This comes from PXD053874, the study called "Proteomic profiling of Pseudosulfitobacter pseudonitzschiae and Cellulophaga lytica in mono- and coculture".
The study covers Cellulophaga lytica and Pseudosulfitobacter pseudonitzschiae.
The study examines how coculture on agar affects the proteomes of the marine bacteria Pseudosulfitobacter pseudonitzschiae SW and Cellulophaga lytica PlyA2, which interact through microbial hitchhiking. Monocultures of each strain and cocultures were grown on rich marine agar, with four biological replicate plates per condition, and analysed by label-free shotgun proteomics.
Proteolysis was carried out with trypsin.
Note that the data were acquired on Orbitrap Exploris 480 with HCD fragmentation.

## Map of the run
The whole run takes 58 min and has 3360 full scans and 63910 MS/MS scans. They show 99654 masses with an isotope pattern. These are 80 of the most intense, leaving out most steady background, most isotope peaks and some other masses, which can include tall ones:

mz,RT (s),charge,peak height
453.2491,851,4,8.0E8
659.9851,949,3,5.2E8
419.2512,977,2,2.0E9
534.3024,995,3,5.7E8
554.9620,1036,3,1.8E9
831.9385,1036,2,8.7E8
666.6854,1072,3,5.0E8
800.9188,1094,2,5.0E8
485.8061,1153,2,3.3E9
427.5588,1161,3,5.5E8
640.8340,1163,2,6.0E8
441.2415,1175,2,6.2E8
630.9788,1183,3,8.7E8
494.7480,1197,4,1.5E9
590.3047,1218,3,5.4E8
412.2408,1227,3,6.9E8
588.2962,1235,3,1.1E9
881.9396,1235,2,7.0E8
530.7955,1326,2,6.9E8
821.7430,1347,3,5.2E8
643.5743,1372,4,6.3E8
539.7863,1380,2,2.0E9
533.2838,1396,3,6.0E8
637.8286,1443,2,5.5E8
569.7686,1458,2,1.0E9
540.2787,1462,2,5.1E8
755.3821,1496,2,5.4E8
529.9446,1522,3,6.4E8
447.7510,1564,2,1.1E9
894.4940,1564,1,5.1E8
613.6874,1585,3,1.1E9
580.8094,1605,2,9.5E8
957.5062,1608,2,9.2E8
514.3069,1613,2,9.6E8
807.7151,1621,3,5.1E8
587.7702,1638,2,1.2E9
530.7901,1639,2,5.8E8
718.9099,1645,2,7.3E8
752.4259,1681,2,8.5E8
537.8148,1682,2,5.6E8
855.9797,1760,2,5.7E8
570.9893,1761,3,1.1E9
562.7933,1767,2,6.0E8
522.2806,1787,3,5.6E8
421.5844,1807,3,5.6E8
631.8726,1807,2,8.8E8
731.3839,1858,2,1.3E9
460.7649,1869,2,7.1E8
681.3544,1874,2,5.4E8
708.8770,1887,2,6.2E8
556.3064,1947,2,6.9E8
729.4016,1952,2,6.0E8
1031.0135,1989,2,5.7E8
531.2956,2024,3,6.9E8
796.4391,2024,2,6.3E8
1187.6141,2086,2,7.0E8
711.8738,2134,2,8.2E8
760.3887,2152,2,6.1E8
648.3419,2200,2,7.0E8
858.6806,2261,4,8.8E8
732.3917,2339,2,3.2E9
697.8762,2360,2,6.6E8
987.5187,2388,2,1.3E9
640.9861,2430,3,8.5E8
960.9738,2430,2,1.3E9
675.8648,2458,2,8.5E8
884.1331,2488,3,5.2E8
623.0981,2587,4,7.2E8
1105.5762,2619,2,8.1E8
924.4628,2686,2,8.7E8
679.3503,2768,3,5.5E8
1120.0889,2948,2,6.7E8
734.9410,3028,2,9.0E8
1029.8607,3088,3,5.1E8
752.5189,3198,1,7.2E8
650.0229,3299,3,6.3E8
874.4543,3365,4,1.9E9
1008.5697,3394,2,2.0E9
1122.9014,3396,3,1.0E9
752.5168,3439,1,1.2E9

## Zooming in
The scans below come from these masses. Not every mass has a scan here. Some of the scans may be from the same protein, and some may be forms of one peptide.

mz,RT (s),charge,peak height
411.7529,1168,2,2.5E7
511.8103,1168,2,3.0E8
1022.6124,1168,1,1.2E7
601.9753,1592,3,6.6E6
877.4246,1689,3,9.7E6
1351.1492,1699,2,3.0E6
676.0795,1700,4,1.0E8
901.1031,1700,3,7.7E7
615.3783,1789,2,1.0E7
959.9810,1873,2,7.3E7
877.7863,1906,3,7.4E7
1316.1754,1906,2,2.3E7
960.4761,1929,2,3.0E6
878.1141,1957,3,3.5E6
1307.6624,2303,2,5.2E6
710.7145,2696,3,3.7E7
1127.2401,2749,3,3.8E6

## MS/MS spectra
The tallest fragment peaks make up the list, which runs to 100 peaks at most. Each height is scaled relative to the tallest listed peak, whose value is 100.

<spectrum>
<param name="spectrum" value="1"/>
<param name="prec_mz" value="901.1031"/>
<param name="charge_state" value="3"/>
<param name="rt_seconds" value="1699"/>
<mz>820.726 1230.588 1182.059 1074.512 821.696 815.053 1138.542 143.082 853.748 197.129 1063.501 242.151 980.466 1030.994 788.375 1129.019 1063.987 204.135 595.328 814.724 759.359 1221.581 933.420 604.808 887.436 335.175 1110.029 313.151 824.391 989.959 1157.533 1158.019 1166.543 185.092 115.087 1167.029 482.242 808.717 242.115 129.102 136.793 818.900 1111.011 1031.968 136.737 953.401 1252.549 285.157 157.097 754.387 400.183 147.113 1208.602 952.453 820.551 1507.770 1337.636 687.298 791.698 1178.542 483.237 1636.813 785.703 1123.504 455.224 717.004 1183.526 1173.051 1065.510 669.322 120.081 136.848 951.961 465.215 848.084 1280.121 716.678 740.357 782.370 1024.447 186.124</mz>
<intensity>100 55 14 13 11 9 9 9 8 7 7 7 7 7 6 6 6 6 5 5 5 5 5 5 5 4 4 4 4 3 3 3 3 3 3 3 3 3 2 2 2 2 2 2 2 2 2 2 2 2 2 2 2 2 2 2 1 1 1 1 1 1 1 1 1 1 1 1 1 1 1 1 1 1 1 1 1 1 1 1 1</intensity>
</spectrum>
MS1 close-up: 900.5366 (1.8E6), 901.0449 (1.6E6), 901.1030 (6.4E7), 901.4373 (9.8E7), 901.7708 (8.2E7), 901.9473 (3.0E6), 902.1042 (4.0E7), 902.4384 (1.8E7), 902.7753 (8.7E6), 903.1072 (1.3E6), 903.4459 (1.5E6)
Best hit: AAVPSGASTGEHEAVELRDGGDIFMGK [firm, 99%]
From: Enolase (eno, F0RF21)
Assignments: 820.726: y24^3+; 1230.588: y24^2+; 1182.059: y23^2+; 1074.512: y20^2+; 1138.542: y22^2+; 143.082: b2; 853.748: y25^3+; 197.129: internal-VP; 242.151: b3; 980.466: y18^2+; 1030.994: y19^2+; 204.135: y2; 595.328: y5; 1221.581: y24-H2O^2+; 604.808: y11^2+; 887.436: y16^2+; 335.175: y3; 1110.029: y21^2+; 313.151: internal-PSGA; 824.391: y8; 185.092: internal-PS; 115.087: a2; 482.242: y4; 242.115: internal-PSG; 129.102: y1-H2O; 818.900: y15^2+; 157.097: internal-PS-CO; 754.387: y14^2+; 400.183: internal-PSGAS; 147.113: y1; 1208.602: y11; 1507.770: y14; 1337.636: y12; 1636.813: y15; 1173.051: y23-H2O^2+; 1065.510: b12; 669.322: y12^2+; 120.081: F immonium; 951.961: y17^2+; 465.215: y4-NH3; 1280.121: y25^2+; 186.124: y2-H2O

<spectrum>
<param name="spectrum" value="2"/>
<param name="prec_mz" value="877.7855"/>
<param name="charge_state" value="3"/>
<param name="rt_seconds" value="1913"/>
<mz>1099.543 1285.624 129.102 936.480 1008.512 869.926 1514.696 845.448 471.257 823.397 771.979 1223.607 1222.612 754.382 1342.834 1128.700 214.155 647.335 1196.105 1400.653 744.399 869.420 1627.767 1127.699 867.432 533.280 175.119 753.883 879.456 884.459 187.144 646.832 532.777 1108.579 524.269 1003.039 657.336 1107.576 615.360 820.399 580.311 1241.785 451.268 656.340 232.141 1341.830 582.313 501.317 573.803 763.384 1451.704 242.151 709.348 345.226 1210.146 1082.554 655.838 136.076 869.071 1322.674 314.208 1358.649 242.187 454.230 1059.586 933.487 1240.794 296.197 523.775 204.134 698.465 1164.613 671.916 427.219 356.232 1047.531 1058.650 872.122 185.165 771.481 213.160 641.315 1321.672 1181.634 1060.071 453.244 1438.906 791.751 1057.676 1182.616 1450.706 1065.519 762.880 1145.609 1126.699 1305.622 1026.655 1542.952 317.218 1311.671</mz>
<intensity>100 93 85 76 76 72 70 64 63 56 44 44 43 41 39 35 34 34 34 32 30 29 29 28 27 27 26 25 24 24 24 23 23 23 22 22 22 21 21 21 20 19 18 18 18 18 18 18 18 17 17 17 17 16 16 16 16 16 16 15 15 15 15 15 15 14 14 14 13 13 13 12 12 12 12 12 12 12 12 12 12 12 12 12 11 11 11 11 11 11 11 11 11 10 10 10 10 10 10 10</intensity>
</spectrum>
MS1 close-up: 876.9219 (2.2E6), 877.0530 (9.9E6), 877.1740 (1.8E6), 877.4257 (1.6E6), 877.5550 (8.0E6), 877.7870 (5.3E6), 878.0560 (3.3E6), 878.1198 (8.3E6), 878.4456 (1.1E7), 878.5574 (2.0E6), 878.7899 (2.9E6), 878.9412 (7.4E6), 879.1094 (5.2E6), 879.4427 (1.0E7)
Best hit: QILDSRGNPTVEVDVYTENGVLGR [firm, 99%]
From: Enolase (eno, F0RF21)
Assignments: 1008.512: y9; 845.448: y8; 1223.607: y11 isotope; 1222.612: y11; 754.382: b14-NH3^2+; 214.155: a2; 647.335: b12-NH3^2+; 744.399: y7; 867.432: b8-NH3; 533.280: b10-NH3^2+; 175.119: y1; 753.883: b14-H2O^2+; 884.459: b8; 646.832: b12-H2O^2+; 532.777: b10-H2O^2+; 1108.579: y10 isotope; 1107.576: y10; 615.360: y6; 656.340: b12^2+ isotope; 232.141: y2; 582.313: b11-H2O^2+; 501.317: y5; 763.384: b14^2+ isotope; 1451.704: y13 isotope; 242.151: b2; 345.226: y3; 1082.554: b10; 655.838: b12^2+; 136.076: Y immonium; 1322.674: y12 isotope; 1164.613: b11-NH3; 427.219: internal-PTVE; 872.122: parent-NH3^3+; 641.315: internal-PTVEVD; 1321.672: y12; 1181.634: b11; 1450.706: y13; 1065.519: b10-NH3; 762.880: b14^2+
Probable second peptide in the scan: KLNDWYLNEEYIR, charge 2, m/z 878.44; its peaks: 242.187: b2; 356.232: b3; 451.268: y3; 471.257: b4; 580.311: y4; 657.336: b5; 709.348: y5; 820.399: b6; 823.397: y6; 933.487: b7; 936.480: y7; 1047.531: b8; 1099.543: y8; 1285.624: y9; 1400.653: y10; 1514.696: y11; 1627.767: y12

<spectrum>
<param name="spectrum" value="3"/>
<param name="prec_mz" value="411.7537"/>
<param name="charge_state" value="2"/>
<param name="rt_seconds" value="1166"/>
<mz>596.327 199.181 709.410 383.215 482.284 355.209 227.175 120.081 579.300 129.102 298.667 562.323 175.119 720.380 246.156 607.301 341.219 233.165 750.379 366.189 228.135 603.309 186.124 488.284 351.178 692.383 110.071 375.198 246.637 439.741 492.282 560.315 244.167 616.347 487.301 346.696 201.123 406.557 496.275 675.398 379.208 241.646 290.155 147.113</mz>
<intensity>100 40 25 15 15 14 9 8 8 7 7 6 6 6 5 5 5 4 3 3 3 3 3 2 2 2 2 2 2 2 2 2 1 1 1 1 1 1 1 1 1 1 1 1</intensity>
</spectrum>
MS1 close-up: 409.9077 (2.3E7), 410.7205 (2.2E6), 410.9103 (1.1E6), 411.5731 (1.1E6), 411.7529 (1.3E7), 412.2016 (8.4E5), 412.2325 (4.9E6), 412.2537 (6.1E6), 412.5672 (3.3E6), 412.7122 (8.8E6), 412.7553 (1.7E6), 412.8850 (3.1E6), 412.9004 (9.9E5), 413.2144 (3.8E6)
Best hit: IINVHAR [good, 95%]; else ILNVHAR [speculative, 5%]
The sequence fits with Ile and with Leu.
From: Enolase (eno, F0RF21)
Assignments for the first candidate: 596.327: y5; 199.181: a2; 709.410: y6; 383.215: y3; 482.284: y4; 355.209: y6^2+; 227.175: b2; 579.300: y5-NH3; 298.667: y5^2+; 175.119: y1; 246.156: y2; 341.219: b3; 366.189: y3-NH3; 228.135: internal-IN; 351.178: internal-NVH; 692.383: y6-NH3; 110.071: H immonium; 560.315: b5-NH3; 346.696: y6-NH3^2+; 241.646: y4^2+; 290.155: y5-NH3^2+

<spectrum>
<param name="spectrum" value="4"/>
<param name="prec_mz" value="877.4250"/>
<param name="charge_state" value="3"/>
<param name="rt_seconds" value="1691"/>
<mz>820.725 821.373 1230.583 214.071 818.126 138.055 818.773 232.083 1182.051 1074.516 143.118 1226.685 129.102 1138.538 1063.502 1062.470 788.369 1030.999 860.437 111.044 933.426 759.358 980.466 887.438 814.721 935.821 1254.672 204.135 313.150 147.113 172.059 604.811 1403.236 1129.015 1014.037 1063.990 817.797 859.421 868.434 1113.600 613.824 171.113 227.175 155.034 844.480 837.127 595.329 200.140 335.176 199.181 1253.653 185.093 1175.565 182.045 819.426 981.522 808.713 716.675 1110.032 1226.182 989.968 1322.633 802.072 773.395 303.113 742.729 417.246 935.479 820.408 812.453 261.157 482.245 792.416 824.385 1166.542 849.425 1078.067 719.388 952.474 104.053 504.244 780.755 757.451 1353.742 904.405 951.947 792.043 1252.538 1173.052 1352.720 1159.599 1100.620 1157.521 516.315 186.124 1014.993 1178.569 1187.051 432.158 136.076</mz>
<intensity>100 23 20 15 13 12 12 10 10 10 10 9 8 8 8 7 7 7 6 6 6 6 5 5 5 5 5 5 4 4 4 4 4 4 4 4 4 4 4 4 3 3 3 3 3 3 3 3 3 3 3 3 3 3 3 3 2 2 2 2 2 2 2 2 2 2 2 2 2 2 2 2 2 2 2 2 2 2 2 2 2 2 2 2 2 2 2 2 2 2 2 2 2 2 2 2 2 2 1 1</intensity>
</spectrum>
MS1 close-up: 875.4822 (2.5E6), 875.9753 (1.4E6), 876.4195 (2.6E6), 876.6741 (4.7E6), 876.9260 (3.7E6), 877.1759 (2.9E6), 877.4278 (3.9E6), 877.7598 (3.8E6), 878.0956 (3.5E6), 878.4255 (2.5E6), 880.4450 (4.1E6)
Relative to scan 1, this peptide measures about 71.03 Da lighter. Shared peaks include that scan's y18^2+, y19^2+, y20^2+, y21^2+, y22^2+, y23^2+, y24^2+ and y24^3+. Moved by the same mass: that scan's b3 to 171.113 (b2 here).
Best hit: AVPSGASTGEHEAVELRDGGDIFMGK [firm, 99%]
From: Enolase (eno, F0RF21)
Assignments: 820.725: y24^3+; 1230.583: y24^2+; 1182.051: y23^2+; 1074.516: y20^2+; 143.118: a2; 129.102: y1-H2O; 1138.538: y22^2+; 788.369: y23^3+; 1030.999: y19^2+; 759.358: b16-H2O^2+; 980.466: y18^2+; 887.438: y16^2+; 204.135: y2; 313.150: internal-PSGA; 147.113: y1; 604.811: y11^2+; 171.113: b2; 595.329: y5; 335.176: y3; 1110.032: y21^2+; 482.245: y4; 104.053: M immonium; 951.947: y17^2+; 1173.052: y23-H2O^2+; 186.124: y2-H2O

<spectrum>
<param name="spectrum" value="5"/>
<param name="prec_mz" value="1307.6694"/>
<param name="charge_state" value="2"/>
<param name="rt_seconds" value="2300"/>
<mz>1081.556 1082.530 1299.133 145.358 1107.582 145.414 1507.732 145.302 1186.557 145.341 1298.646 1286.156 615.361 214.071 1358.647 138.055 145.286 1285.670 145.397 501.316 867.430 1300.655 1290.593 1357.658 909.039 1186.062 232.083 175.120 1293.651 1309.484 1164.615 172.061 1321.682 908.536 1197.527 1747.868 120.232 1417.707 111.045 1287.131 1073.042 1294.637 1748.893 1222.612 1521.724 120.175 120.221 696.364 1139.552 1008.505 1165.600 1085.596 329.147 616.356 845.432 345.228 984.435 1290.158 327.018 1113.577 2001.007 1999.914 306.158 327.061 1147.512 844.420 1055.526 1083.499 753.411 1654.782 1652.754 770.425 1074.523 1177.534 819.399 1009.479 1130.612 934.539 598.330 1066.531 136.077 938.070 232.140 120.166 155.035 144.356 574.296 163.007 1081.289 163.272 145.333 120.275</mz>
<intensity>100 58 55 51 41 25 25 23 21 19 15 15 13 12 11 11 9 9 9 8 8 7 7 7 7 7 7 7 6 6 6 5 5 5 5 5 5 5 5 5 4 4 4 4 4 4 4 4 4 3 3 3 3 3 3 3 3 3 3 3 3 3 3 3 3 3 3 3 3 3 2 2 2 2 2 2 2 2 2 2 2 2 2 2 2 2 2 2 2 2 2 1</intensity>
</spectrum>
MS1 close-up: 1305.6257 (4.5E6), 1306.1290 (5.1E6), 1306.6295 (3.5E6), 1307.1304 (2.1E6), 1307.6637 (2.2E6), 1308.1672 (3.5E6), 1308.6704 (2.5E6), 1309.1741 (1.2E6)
Relative to scan 2, the neutral mass is about 17.01 Da lighter. Shared peaks include scan 2's y3, y5, y6, y8, y9, y10, y11 and y12. Shifted by that mass: scan 2's b8 to 867.430, b11 to 1164.615.
Best hit: (-17.03)-QILDSRGNPTVEVDVYTENGVLGR [good, 90%]
From: Enolase (eno, F0RF21)
Assignments: 1081.556: y20^2+; 1299.133: parent-NH3^2+; 1107.582: y10; 1507.732: b14; 1298.646: parent-H2O^2+; 615.361: y6; 501.316: y5; 867.430: b8; 175.120: y1; 1293.651: b12; 1164.615: b11; 1321.682: y12; 1747.868: y16; 1073.042: y20-NH3^2+; 1222.612: y11; 696.364: b6; 1008.505: y9; 845.432: y8; 345.228: y3; 598.330: y6-NH3; 136.077: Y immonium; 232.140: y2

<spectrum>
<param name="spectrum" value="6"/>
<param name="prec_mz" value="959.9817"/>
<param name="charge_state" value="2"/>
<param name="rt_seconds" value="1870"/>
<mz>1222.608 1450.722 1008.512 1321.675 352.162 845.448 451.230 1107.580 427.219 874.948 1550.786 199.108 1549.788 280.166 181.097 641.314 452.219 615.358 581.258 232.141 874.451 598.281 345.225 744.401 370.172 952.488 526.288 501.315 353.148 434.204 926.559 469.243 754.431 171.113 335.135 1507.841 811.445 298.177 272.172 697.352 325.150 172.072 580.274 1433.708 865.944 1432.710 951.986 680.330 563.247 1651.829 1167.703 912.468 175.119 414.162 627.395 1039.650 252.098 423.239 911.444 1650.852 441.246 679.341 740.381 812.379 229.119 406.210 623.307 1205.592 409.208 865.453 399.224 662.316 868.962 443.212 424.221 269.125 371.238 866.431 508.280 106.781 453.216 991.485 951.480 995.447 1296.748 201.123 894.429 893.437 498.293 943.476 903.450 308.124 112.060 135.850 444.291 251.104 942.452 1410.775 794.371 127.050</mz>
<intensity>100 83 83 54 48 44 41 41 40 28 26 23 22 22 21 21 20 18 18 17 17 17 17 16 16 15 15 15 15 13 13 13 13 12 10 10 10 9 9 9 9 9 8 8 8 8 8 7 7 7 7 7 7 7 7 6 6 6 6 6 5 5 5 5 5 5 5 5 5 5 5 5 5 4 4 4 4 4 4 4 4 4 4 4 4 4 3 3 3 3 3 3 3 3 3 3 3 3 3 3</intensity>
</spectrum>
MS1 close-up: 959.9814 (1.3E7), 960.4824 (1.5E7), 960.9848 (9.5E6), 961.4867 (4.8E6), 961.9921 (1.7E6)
Compared with scan 2, this peptide measures about 712.39 Da lighter. The peaks in common include that scan's y6, y7, y8, y9, y10, y11, y12 and y13. Shifted by that mass: scan 2's b8 to 172.072 (b2 here), b10 to 370.172 (b4 here), b11 to 469.243 (b5 here).
Best hit: GNPTVEVDVYTENGVLGR [firm, 99%]
From: Enolase (eno, F0RF21)
Assignments: 1222.608: y11; 1450.722: y13; 1008.512: y9; 1321.675: y12; 352.162: b4-H2O; 845.448: y8; 451.230: b5-H2O; 1107.580: y10; 427.219: internal-PTVE; 874.948: y16^2+ isotope; 1550.786: y14 isotope; 199.108: internal-PT; 1549.788: y14; 280.166: internal-PTV-H2O; 181.097: internal-PT-H2O; 641.314: internal-PTVEVD; 452.219: b5-NH3; 615.358: y6; 581.258: b6-NH3; 232.141: y2; 874.451: y16^2+; 598.281: b6; 345.225: y3; 744.401: y7; 370.172: b4; 526.288: internal-PTVEV; 501.315: y5; 353.148: b4-NH3; 469.243: b5; 171.113: internal-LG; 298.177: internal-PTV; 697.352: b7; 172.072: b2; 580.274: b6-H2O; 1433.708: y13-H2O isotope; 1432.710: y13-H2O; 680.330: b7-NH3; 175.119: y1; 252.098: b3-NH3; 911.444: b9; 441.246: a5; 679.341: b7-H2O; 812.379: b8; 229.119: internal-VE; 1205.592: y11-NH3; 443.212: internal-VEVD; 269.125: b3; 991.485: y9-NH3; 201.123: internal-TV; 894.429: b9-NH3; 893.437: b9-H2O; 444.291: y4; 794.371: b8-H2O

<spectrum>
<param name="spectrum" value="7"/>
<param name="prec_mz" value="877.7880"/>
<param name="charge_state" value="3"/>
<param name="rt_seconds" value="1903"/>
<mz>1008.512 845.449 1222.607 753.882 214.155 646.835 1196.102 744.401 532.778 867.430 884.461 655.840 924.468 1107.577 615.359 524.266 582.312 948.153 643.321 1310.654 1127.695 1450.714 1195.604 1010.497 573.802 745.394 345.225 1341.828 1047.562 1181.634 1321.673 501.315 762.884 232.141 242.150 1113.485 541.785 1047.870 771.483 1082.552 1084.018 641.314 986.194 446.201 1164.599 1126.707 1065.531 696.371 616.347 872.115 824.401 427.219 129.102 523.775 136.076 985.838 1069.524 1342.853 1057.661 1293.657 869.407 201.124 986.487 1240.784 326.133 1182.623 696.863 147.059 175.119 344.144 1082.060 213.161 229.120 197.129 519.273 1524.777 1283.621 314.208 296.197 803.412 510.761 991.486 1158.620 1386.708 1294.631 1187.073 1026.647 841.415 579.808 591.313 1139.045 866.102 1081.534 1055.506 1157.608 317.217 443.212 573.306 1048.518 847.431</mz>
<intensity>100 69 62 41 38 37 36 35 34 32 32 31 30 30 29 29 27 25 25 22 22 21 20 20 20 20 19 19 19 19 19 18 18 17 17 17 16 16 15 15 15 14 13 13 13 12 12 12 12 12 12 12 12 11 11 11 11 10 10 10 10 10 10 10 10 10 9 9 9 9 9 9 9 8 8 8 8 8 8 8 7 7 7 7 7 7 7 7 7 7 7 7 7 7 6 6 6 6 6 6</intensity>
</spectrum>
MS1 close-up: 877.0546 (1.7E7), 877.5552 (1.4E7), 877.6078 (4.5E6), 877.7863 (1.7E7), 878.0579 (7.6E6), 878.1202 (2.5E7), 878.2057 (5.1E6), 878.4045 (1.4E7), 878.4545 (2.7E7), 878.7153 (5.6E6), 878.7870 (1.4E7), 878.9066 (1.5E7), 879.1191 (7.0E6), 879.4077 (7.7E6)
The same precursor as scan 2 and at about the same time. Recurring here: scan 2's y6, y7, y8, y9, y10, y11, y12 and y13.
Best hit: QILDSRGNPTVEVDVYTENGVLGR [firm, 99%]
From: Enolase (eno, F0RF21)
Assignments: 1008.512: y9; 845.449: y8; 1222.607: y11; 753.882: b14-H2O^2+; 214.155: a2; 646.835: b12-H2O^2+; 1196.102: y22^2+ isotope; 744.401: y7; 532.778: b10-H2O^2+; 867.430: b8-NH3; 884.461: b8; 655.840: b12^2+; 1107.577: y10; 615.359: y6; 582.312: b11-H2O^2+; 1310.654: b12; 1450.714: y13; 1195.604: y22^2+; 345.225: y3; 1181.634: b11; 1321.673: y12; 501.315: y5; 762.884: b14^2+; 232.141: y2; 242.150: b2; 541.785: b10^2+; 1082.552: b10; 641.314: internal-PTVEVD; 1164.599: b11-NH3; 1065.531: b10-NH3; 696.371: b6-NH3; 872.115: parent-NH3^3+; 427.219: internal-PTVE; 136.076: Y immonium; 1293.657: b12-NH3; 201.124: internal-TV; 326.133: internal-EVD-H2O; 696.863: b13-NH3^2+; 175.119: y1; 344.144: internal-EVD; 213.161: internal-VL; 229.120: internal-LD; 1524.777: b14; 803.412: b15-H2O^2+; 991.486: y9-NH3; 1187.073: y22-NH3^2+; 591.313: b11^2+; 1139.045: y21^2+; 1081.534: y20^2+; 443.212: internal-VEVD

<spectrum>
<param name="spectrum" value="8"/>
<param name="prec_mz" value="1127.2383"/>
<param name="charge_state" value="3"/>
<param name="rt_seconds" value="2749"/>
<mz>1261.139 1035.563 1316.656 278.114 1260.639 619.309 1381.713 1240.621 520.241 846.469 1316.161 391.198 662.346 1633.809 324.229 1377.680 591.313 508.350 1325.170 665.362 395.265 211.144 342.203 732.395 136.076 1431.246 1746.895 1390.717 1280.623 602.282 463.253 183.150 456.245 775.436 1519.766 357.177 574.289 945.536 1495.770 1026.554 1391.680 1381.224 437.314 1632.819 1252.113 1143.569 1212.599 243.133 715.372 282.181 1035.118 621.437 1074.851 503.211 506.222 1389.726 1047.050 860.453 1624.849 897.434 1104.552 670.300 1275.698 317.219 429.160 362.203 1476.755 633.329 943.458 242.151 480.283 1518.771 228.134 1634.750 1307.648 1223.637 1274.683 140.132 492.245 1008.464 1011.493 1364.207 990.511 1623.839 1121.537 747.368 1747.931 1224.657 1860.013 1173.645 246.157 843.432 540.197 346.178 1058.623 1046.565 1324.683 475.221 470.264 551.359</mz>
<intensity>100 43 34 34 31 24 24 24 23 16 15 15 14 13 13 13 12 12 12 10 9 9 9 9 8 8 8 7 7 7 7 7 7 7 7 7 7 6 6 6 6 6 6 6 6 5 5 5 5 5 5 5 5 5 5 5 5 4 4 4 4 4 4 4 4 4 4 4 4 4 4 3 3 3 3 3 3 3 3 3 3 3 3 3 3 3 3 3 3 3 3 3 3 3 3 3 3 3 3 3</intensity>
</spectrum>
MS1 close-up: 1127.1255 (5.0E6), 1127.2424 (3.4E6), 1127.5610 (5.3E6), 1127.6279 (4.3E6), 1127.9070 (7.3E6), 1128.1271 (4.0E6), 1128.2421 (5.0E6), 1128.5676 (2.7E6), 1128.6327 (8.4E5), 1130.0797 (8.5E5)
Best hit: YNIEVIQPSEDIQNLFVHPSIYDANYGIK [firm, 99%]
From: Aspartate racemase (Celly_0378, F0RI87)
Assignments: 278.114: b2; 1260.639: y22^2+; 619.309: b5; 1240.621: y11; 520.241: b4; 391.198: b3; 1377.680: y12; 665.362: y6; 342.203: internal-IEV; 732.395: b6; 136.076: Y immonium; 602.282: b5-NH3; 463.253: y4-NH3; 456.245: internal-NIEV; 357.177: internal-NIE; 1252.113: y22-NH3^2+; 1143.569: y10; 715.372: b6-NH3; 503.211: b4-NH3; 860.453: b7; 317.219: y3; 429.160: internal-PSED; 1476.755: y13; 943.458: y8; 480.283: y4; 492.245: a4; 843.432: b7-NH3; 470.264: internal-EVIQ
Probable second peptide in the scan: AIPILLNEDTDLVALAQTGTGK, charge 2, m/z 1127.12; its peaks: 282.181: b3; 362.203: y4; 395.265: b4; 508.350: b5; 591.313: y6; 621.437: b6; 662.346: y7; 775.436: y8; 846.469: y9; 945.536: y10; 1058.623: y11; 1173.645: y12; 1389.726: y14; 1518.771: y15; 1632.819: y16

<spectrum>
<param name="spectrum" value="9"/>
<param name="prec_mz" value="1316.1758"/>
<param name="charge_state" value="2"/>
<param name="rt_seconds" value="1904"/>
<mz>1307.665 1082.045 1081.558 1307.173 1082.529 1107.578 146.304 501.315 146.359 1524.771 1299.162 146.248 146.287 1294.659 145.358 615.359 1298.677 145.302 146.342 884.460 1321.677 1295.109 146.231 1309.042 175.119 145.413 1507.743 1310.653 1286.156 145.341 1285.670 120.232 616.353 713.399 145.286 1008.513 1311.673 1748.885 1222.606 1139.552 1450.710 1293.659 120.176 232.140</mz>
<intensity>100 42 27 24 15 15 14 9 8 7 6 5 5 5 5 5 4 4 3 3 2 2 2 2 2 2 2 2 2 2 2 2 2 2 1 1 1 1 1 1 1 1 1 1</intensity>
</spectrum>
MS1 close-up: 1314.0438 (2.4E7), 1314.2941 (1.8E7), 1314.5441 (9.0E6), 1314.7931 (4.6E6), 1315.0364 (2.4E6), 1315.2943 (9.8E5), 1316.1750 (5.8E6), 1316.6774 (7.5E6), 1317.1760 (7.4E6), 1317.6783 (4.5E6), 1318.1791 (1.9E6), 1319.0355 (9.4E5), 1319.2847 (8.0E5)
The same neutral mass as scan 2, at another charge and at about the same time. Recurring here: that scan's y2, y5, y6, y9, y10, y11, y12 and y13.
Best hit: QILDSRGNPTVEVDVYTENGVLGR [firm, 99%]
From: Enolase (eno, F0RF21)
Assignments: 1307.665: parent-NH3^2+; 1081.558: y20^2+; 1307.173: parent-H2O^2+; 1107.578: y10; 501.315: y5; 1524.771: b14; 615.359: y6; 884.460: b8; 1321.677: y12; 175.119: y1; 1507.743: b14-NH3; 713.399: b6; 1008.513: y9; 1222.606: y11; 1450.710: y13; 1293.659: b12-NH3; 232.140: y2

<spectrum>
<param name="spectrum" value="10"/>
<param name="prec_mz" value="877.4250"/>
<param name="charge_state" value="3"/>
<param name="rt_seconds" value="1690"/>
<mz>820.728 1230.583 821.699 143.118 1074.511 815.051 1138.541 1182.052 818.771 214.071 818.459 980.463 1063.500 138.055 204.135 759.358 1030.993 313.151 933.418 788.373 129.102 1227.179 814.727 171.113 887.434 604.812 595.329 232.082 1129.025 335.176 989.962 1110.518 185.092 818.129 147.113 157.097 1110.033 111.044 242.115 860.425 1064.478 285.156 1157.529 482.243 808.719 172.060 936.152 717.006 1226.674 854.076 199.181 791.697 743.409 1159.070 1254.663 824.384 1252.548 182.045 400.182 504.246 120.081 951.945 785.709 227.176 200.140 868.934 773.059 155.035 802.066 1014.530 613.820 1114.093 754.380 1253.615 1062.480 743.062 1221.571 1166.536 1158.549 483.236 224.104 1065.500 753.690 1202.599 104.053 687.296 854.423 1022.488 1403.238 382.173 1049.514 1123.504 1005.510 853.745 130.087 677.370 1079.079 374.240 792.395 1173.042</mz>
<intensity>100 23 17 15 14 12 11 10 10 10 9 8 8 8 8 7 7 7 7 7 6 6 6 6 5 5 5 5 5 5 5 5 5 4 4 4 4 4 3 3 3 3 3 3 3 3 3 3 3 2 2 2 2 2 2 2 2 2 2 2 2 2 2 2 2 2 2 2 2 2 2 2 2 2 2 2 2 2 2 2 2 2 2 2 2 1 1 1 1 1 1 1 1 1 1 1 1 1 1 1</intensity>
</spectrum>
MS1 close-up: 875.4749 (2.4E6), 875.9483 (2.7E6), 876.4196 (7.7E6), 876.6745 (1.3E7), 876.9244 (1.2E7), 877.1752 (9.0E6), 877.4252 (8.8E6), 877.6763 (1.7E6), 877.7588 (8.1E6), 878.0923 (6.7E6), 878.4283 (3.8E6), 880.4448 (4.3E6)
The same precursor as scan 4 and at about the same time. Recurring here: scan 4's y19^2+, y20^2+, y21^2+, y22^2+, y23^2+, y23^3+, y24^2+ and y24^3+.
Best hit: AVPSGASTGEHEAVELRDGGDIFMGK [firm, 99%]
From: Enolase (eno, F0RF21)
Assignments: 820.728: y24^3+; 1230.583: y24^2+; 143.118: a2; 1074.511: y20^2+; 1138.541: y22^2+; 1182.052: y23^2+; 980.463: y18^2+; 204.135: y2; 759.358: b16-H2O^2+; 1030.993: y19^2+; 313.151: internal-PSGA; 788.373: y23^3+; 129.102: y1-H2O; 171.113: b2; 887.434: y16^2+; 604.812: y11^2+; 595.329: y5; 335.176: y3; 147.113: y1; 1110.033: y21^2+; 242.115: internal-PSG; 482.243: y4; 854.076: y25^3+ isotope; 400.182: internal-PSGAS; 120.081: F immonium; 951.945: y17^2+; 754.380: y14^2+; 1221.571: y24-H2O^2+; 224.104: internal-PSG-H2O; 1065.500: y20-H2O^2+; 104.053: M immonium; 1022.488: y19-NH3^2+; 1123.504: b12; 853.745: y25^3+; 130.087: y1-NH3; 1173.042: y23-H2O^2+

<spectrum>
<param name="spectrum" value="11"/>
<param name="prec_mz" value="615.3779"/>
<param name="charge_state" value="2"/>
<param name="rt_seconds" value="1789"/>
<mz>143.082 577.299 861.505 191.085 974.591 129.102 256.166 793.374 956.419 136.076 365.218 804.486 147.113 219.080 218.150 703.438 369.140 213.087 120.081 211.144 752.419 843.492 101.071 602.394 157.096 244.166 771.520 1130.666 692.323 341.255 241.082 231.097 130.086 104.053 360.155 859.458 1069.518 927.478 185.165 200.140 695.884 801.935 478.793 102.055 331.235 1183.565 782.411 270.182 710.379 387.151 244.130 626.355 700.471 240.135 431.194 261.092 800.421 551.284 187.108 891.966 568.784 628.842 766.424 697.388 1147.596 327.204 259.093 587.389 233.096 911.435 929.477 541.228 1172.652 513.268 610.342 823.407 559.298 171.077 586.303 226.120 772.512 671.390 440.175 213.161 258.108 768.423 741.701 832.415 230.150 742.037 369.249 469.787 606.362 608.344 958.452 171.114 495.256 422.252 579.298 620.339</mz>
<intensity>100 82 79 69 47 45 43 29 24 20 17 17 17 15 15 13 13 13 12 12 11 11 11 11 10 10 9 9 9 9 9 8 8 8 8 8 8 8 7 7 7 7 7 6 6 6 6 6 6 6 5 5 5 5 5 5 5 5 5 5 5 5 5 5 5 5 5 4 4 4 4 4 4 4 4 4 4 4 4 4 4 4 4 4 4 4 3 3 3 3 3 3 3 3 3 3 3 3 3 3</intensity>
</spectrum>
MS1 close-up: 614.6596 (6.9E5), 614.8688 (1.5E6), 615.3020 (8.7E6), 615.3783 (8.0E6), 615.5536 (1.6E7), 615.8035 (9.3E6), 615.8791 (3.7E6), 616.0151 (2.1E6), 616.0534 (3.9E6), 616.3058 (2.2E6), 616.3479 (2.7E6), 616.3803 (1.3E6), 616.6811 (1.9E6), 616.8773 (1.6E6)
Best hit: VGVLGTTGTILAK [firm, 99%]
From: Aspartate racemase (Celly_0378, F0RI87)
Assignments: 861.505: y9; 974.591: y10; 129.102: a2; 256.166: b3; 804.486: y8; 147.113: y1; 218.150: y2; 703.438: y7; 843.492: y9-H2O; 602.394: y6; 157.096: b2; 1130.666: y12; 341.255: a4; 130.086: y1-NH3; 200.140: y2-H2O; 478.793: y10-H2O^2+; 331.235: y3; 270.182: internal-GVL; 327.204: internal-GVLG; 768.423: b9-H2O; 369.249: b4; 422.252: y9-H2O^2+
Probable second peptide in the scan: SMEEQATKIEKNLYTDPDFAK, charge 4, m/z 615.30; its peaks: 219.080: b2; 365.218: y3; 577.299: y5; 692.323: y6; 793.374: y7; 1069.518: y9; 1183.565: y10

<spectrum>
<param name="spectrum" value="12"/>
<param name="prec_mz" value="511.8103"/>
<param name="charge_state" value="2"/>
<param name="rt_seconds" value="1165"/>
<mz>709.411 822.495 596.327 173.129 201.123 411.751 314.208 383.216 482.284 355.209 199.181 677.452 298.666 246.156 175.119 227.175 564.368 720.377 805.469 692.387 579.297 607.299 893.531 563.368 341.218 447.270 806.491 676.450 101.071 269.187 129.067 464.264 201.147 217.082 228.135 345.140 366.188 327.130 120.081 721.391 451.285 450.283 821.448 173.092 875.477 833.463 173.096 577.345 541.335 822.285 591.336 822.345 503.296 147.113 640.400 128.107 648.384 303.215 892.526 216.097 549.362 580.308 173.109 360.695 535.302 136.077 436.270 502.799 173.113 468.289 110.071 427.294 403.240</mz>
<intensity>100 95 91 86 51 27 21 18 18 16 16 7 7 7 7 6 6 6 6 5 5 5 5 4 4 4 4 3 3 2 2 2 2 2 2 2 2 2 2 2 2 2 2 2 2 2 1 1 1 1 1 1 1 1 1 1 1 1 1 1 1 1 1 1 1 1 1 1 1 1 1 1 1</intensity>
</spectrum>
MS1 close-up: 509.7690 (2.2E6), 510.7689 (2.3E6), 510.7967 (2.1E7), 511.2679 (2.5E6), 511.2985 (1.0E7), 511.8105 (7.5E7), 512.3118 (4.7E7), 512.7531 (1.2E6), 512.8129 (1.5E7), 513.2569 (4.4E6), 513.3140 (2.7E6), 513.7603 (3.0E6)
Relative to scan 3, this peptide measures about 200.11 Da heavier. The peaks in common include that scan's y1, y2, y3, y4, y5, y5^2+, y6 and y6^2+. Shifted by that mass: that scan's b2 to 427.294 (b4 here), b3 to 541.335 (b5 here).
Best hit: SIIINVHAR [firm, 99%]
From: Enolase (eno, F0RF21)
Assignments: 709.411: y6; 822.495: y7; 596.327: y5; 173.129: a2; 201.123: b2; 411.751: y7^2+; 314.208: b3; 383.216: y3; 482.284: y4; 355.209: y6^2+; 199.181: internal-II-CO; 298.666: y5^2+; 246.156: y2; 175.119: y1; 227.175: internal-II; 805.469: y7-NH3; 692.387: y6-NH3; 579.297: y5-NH3; 341.218: internal-IIN; 464.264: internal-INVH; 228.135: internal-IN; 366.188: y3-NH3; 541.335: b5; 503.296: parent-NH3^2+; 640.400: b6; 502.799: parent-H2O^2+; 468.289: y8^2+; 110.071: H immonium; 427.294: b4; 403.240: y7-NH3^2+
Probable second peptide in the scan: GASEIIFRK, charge 2, m/z 510.79; its peaks: 129.067: b2; 147.113: y1; 216.097: b3; 303.215: y2; 345.140: b4; 450.283: y3; 563.368: y4; 676.450: y5; 892.526: y7

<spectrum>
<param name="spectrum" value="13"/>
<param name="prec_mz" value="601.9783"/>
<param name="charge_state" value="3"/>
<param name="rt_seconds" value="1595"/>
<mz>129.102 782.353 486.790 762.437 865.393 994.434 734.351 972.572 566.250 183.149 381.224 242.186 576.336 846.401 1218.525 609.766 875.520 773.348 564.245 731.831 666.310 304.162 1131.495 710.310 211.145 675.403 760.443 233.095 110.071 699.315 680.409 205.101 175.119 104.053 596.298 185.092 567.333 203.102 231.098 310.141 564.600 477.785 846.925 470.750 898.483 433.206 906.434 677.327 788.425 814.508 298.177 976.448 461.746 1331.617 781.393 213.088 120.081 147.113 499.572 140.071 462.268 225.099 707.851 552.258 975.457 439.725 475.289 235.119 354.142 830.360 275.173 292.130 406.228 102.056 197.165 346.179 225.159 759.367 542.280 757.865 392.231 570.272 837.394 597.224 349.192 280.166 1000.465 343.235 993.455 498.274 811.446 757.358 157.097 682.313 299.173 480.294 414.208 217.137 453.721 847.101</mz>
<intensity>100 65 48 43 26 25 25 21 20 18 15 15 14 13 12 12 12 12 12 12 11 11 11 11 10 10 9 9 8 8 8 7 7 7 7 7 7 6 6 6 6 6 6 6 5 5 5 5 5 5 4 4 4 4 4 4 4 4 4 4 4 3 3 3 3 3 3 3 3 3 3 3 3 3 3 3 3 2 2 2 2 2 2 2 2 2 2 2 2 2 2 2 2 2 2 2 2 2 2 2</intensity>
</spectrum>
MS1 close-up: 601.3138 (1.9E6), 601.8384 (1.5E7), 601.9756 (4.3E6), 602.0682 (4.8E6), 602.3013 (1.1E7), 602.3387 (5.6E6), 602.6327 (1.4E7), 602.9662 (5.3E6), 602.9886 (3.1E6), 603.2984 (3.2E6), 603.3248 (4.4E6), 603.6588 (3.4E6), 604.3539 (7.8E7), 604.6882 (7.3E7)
Best hit: SDQEHLPVSMLSVPHK [good, 90%]
From: Aspartate racemase (Celly_0378, F0RI87)
Assignments: 129.102: y1-H2O; 381.224: y3; 710.310: b6; 110.071: H immonium; 680.409: y6; 104.053: M immonium; 596.298: parent-NH3^3+; 567.333: y5; 898.483: y8; 906.434: b8; 976.448: b9-NH3; 147.113: y1; 975.457: b9-H2O; 406.228: y7^2+; 102.056: E immonium; 597.224: b5; 993.455: b9; 811.446: y7; 682.313: a6; 480.294: y4; 453.721: b8^2+
Probable second peptide in the scan: LKTMLSHEMGLMEER, charge 3, m/z 602.30; its peaks: 175.119: y1; 242.186: b2; 304.162: y2; 343.235: b3; 433.206: y3; 564.245: y4; 677.327: y5; 734.351: y6; 865.393: y7; 994.434: y8; 1131.495: y9; 1218.525: y10; 1331.617: y11

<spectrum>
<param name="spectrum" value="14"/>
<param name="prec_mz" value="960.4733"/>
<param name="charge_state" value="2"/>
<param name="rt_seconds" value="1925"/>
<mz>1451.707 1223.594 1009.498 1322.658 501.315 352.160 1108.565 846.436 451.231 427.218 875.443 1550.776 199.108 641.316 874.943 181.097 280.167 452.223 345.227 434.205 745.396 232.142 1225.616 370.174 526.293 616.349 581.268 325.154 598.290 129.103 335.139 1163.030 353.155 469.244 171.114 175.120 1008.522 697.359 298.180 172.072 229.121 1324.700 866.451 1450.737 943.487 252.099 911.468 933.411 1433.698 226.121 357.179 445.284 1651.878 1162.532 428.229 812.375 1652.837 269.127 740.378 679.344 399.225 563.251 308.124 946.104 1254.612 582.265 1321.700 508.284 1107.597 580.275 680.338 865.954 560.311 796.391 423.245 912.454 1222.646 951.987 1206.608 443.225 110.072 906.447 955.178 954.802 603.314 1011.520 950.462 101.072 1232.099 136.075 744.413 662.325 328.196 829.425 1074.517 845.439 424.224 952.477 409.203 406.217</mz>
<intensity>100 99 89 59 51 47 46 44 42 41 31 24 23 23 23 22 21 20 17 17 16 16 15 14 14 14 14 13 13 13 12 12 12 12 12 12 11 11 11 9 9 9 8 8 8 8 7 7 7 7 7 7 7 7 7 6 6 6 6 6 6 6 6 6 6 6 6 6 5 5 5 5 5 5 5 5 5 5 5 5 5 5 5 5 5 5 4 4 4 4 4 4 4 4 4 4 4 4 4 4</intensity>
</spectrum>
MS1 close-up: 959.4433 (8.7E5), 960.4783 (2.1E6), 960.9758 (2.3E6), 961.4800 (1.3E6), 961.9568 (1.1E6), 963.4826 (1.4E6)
Compared with scan 6, the neutral mass is about 0.98 Da heavier. Recurring here: scan 6's b5, b6, b7, b8, y1, y2, y3 and y5. Shifted by that mass: scan 6's y6 to 616.349, y7 to 745.396, y8 to 846.436, y9 to 1009.498, y10 to 1108.565.
Best hit: GNPTVEVDVYTEN(+0.98)GVLGR [firm, 99%]
From: Enolase (eno, F0RF21)
Assignments: 1451.707: y13; 1223.594: y11; 1009.498: y9; 1322.658: y12; 501.315: y5; 352.160: b4-H2O; 1108.565: y10; 846.436: y8; 451.231: b5-H2O; 427.218: internal-PTVE; 875.443: y16^2+ isotope; 1550.776: y14; 199.108: internal-PT; 641.316: internal-PTVEVD; 874.943: y16^2+; 181.097: internal-PT-H2O; 280.167: internal-PTV-H2O; 452.223: b5-NH3; 345.227: y3; 745.396: y7; 232.142: y2; 370.174: b4; 526.293: internal-PTVEV; 616.349: y6; 581.268: b6-NH3; 598.290: b6; 469.244: b5; 171.114: internal-LG; 175.120: y1; 697.359: b7; 298.180: internal-PTV; 172.072: b2; 229.121: internal-VE; 252.099: b3-NH3; 1433.698: y13-H2O; 812.375: b8; 269.127: b3; 679.344: b7-H2O; 580.275: b6-H2O; 680.338: b7-NH3; 136.075: Y immonium; 328.196: y3-NH3; 1074.517: b10

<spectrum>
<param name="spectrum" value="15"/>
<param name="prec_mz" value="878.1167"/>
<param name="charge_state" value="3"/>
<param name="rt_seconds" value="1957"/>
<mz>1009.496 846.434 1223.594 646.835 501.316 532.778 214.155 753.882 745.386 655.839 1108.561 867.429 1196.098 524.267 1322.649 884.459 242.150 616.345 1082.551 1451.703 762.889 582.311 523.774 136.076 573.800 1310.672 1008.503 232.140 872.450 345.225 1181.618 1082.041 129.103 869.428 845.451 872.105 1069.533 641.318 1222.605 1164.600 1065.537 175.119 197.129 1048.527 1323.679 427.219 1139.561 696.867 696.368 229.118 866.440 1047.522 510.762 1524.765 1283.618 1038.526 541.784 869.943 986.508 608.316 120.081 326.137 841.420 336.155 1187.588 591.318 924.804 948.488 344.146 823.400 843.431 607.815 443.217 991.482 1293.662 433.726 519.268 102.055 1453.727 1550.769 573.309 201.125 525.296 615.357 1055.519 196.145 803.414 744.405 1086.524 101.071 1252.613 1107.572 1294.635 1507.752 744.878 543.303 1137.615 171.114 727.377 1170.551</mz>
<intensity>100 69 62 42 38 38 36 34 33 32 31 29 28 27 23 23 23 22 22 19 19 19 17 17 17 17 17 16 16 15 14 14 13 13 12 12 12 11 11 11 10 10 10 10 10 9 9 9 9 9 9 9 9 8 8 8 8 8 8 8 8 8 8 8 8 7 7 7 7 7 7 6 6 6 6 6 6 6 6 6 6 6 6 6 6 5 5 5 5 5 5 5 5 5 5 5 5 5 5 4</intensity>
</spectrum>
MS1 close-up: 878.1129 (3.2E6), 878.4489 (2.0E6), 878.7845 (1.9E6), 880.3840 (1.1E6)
Against scan 7, this peptide measures about 0.99 Da heavier. The peaks in common include scan 7's b12, b12^2+, b14, b14^2+, y1, y2, y3 and y5. Moved by the same mass: that scan's y6 to 616.345, y7 to 745.386, y8 to 846.434, y9 to 1009.496, y10 to 1108.561.
Best hit: QILDSRGNPTVEVDVYTEN(+0.98)GVLGR [firm, 99%]
From: Enolase (eno, F0RF21)
Assignments: 1009.496: y9; 846.434: y8; 1223.594: y11; 646.835: b12-H2O^2+; 501.316: y5; 532.778: b10-H2O^2+; 214.155: a2; 753.882: b14-H2O^2+; 745.386: y7; 655.839: b12^2+; 1108.561: y10; 867.429: b8-NH3; 1196.098: y22^2+; 1322.649: y12; 884.459: b8; 242.150: b2; 616.345: y6; 1082.551: b10; 1451.703: y13; 762.889: b14^2+; 582.311: b11-H2O^2+; 136.076: Y immonium; 1310.672: b12; 232.140: y2; 345.225: y3; 1181.618: b11; 1082.041: y20^2+; 872.105: parent-H2O^3+; 641.318: internal-PTVEVD; 1164.600: b11-NH3; 1065.537: b10-NH3; 175.119: y1; 427.219: internal-PTVE; 1139.561: y21^2+; 696.867: b13-NH3^2+; 696.368: b6-NH3; 229.118: internal-LD; 866.440: b8-H2O; 1524.765: b14; 1038.526: y19^2+; 541.784: b10^2+; 326.137: internal-EVD-H2O; 1187.588: y22-NH3^2+; 591.318: b11^2+; 344.146: internal-EVD; 443.217: internal-VEVD; 991.482: y9-H2O; 433.726: b8-H2O^2+; 102.055: E immonium; 1550.769: y14; 201.125: internal-TV; 803.414: b15-H2O^2+; 101.071: a1; 1507.752: b14-NH3; 171.114: internal-LG; 727.377: y7-H2O

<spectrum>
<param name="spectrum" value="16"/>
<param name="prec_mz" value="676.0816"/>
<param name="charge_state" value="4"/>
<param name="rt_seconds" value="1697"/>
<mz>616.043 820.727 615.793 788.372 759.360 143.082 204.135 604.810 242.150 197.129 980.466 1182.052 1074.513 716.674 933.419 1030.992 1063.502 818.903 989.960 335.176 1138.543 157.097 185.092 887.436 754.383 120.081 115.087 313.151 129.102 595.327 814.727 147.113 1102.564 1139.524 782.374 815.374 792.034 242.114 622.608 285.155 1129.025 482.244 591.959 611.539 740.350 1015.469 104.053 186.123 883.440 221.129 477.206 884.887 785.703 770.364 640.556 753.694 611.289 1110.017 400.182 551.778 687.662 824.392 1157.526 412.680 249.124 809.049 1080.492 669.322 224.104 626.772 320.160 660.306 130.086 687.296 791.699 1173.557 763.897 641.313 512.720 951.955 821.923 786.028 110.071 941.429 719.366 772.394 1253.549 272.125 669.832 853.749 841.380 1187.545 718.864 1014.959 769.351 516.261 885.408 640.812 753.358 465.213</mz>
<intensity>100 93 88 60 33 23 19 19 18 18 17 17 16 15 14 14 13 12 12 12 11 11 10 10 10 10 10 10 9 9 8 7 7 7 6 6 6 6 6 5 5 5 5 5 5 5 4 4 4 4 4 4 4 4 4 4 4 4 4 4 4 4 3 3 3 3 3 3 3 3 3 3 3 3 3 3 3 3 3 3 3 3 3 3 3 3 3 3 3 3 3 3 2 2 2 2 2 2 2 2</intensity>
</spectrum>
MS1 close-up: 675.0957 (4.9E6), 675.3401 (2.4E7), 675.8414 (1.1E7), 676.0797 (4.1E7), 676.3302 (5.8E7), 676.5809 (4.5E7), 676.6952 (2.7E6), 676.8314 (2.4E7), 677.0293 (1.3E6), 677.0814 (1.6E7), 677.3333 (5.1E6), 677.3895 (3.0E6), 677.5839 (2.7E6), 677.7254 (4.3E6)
The same neutral mass as scan 1, at another charge and at about the same time. The peaks in common include that scan's y18^2+, y19^2+, y20^2+, y21^2+, y22^2+, y23^2+, y24^3+ and y25^3+.
Best hit: AAVPSGASTGEHEAVELRDGGDIFMGK [firm, 99%]
From: Enolase (eno, F0RF21)
Assignments: 616.043: y24^4+ isotope; 820.727: y24^3+; 615.793: y24^4+; 788.372: y23^3+; 759.360: y22^3+; 143.082: b2; 204.135: y2; 604.810: y11^2+; 242.150: b3; 197.129: internal-VP; 980.466: y18^2+; 1182.052: y23^2+; 1074.513: y20^2+; 716.674: y20^3+; 1030.992: y19^2+; 818.903: y15^2+; 335.176: y3; 1138.543: y22^2+; 157.097: internal-PS-CO; 185.092: internal-PS; 887.436: y16^2+; 754.383: y14^2+; 120.081: F immonium; 115.087: a2; 313.151: internal-PSGA; 129.102: y1-H2O; 595.327: y5; 147.113: y1; 242.114: internal-PSG; 482.244: y4; 591.959: y16^3+; 740.350: y21^3+; 104.053: M immonium; 186.123: y2-H2O; 640.556: y25^4+; 1110.017: y21^2+; 400.182: internal-PSGAS; 687.662: y19^3+; 824.392: y8; 224.104: internal-PSG-H2O; 130.086: y1-NH3; 951.955: y17^2+; 110.071: H immonium; 719.366: y13^2+ isotope; 853.749: y25^3+; 718.864: y13^2+; 640.812: y25^4+ isotope; 465.213: y4-NH3

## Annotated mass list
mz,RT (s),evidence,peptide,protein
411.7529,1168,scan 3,IINVHAR,eno
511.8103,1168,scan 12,SIIINVHAR,eno
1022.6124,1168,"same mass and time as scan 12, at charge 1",SIIINVHAR,eno
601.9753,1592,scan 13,SDQEHLPVSMLSVPHK,Aspartate racemase (F0RI87)
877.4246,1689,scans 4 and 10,AVPSGASTGEHEAVELRDGGDIFMGK,eno
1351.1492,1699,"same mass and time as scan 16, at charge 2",AAVPSGASTGEHEAVELRDGGDIFMGK,eno
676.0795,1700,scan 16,AAVPSGASTGEHEAVELRDGGDIFMGK,eno
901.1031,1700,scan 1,AAVPSGASTGEHEAVELRDGGDIFMGK,eno
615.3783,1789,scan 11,VGVLGTTGTILAK,Aspartate racemase (F0RI87)
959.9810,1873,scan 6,GNPTVEVDVYTENGVLGR,eno
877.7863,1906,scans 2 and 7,QILDSRGNPTVEVDVYTENGVLGR,eno
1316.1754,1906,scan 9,QILDSRGNPTVEVDVYTENGVLGR,eno
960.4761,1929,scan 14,GNPTVEVDVYTEN(+0.98)GVLGR,eno
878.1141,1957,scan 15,QILDSRGNPTVEVDVYTEN(+0.98)GVLGR,eno
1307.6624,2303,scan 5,(-17.03)-QILDSRGNPTVEVDVYTENGVLGR,eno
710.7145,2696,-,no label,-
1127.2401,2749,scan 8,YNIEVIQPSEDIQNLFVHPSIYDANYGIK,Aspartate racemase (F0RI87)

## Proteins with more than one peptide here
- Scans 1, 2, 3, 4, 5, 6, 7, 9, 10, 12, 14, 15 and 16: 6 peptides of Enolase (eno, F0RF21). These scans cover residues 2-61 of its 430 residues.
- Scans 8, 11 and 13: 3 peptides of Aspartate racemase (Celly_0378, F0RI87). These scans cover residues 32-47, 129-141 and 150-178 of its 254 residues.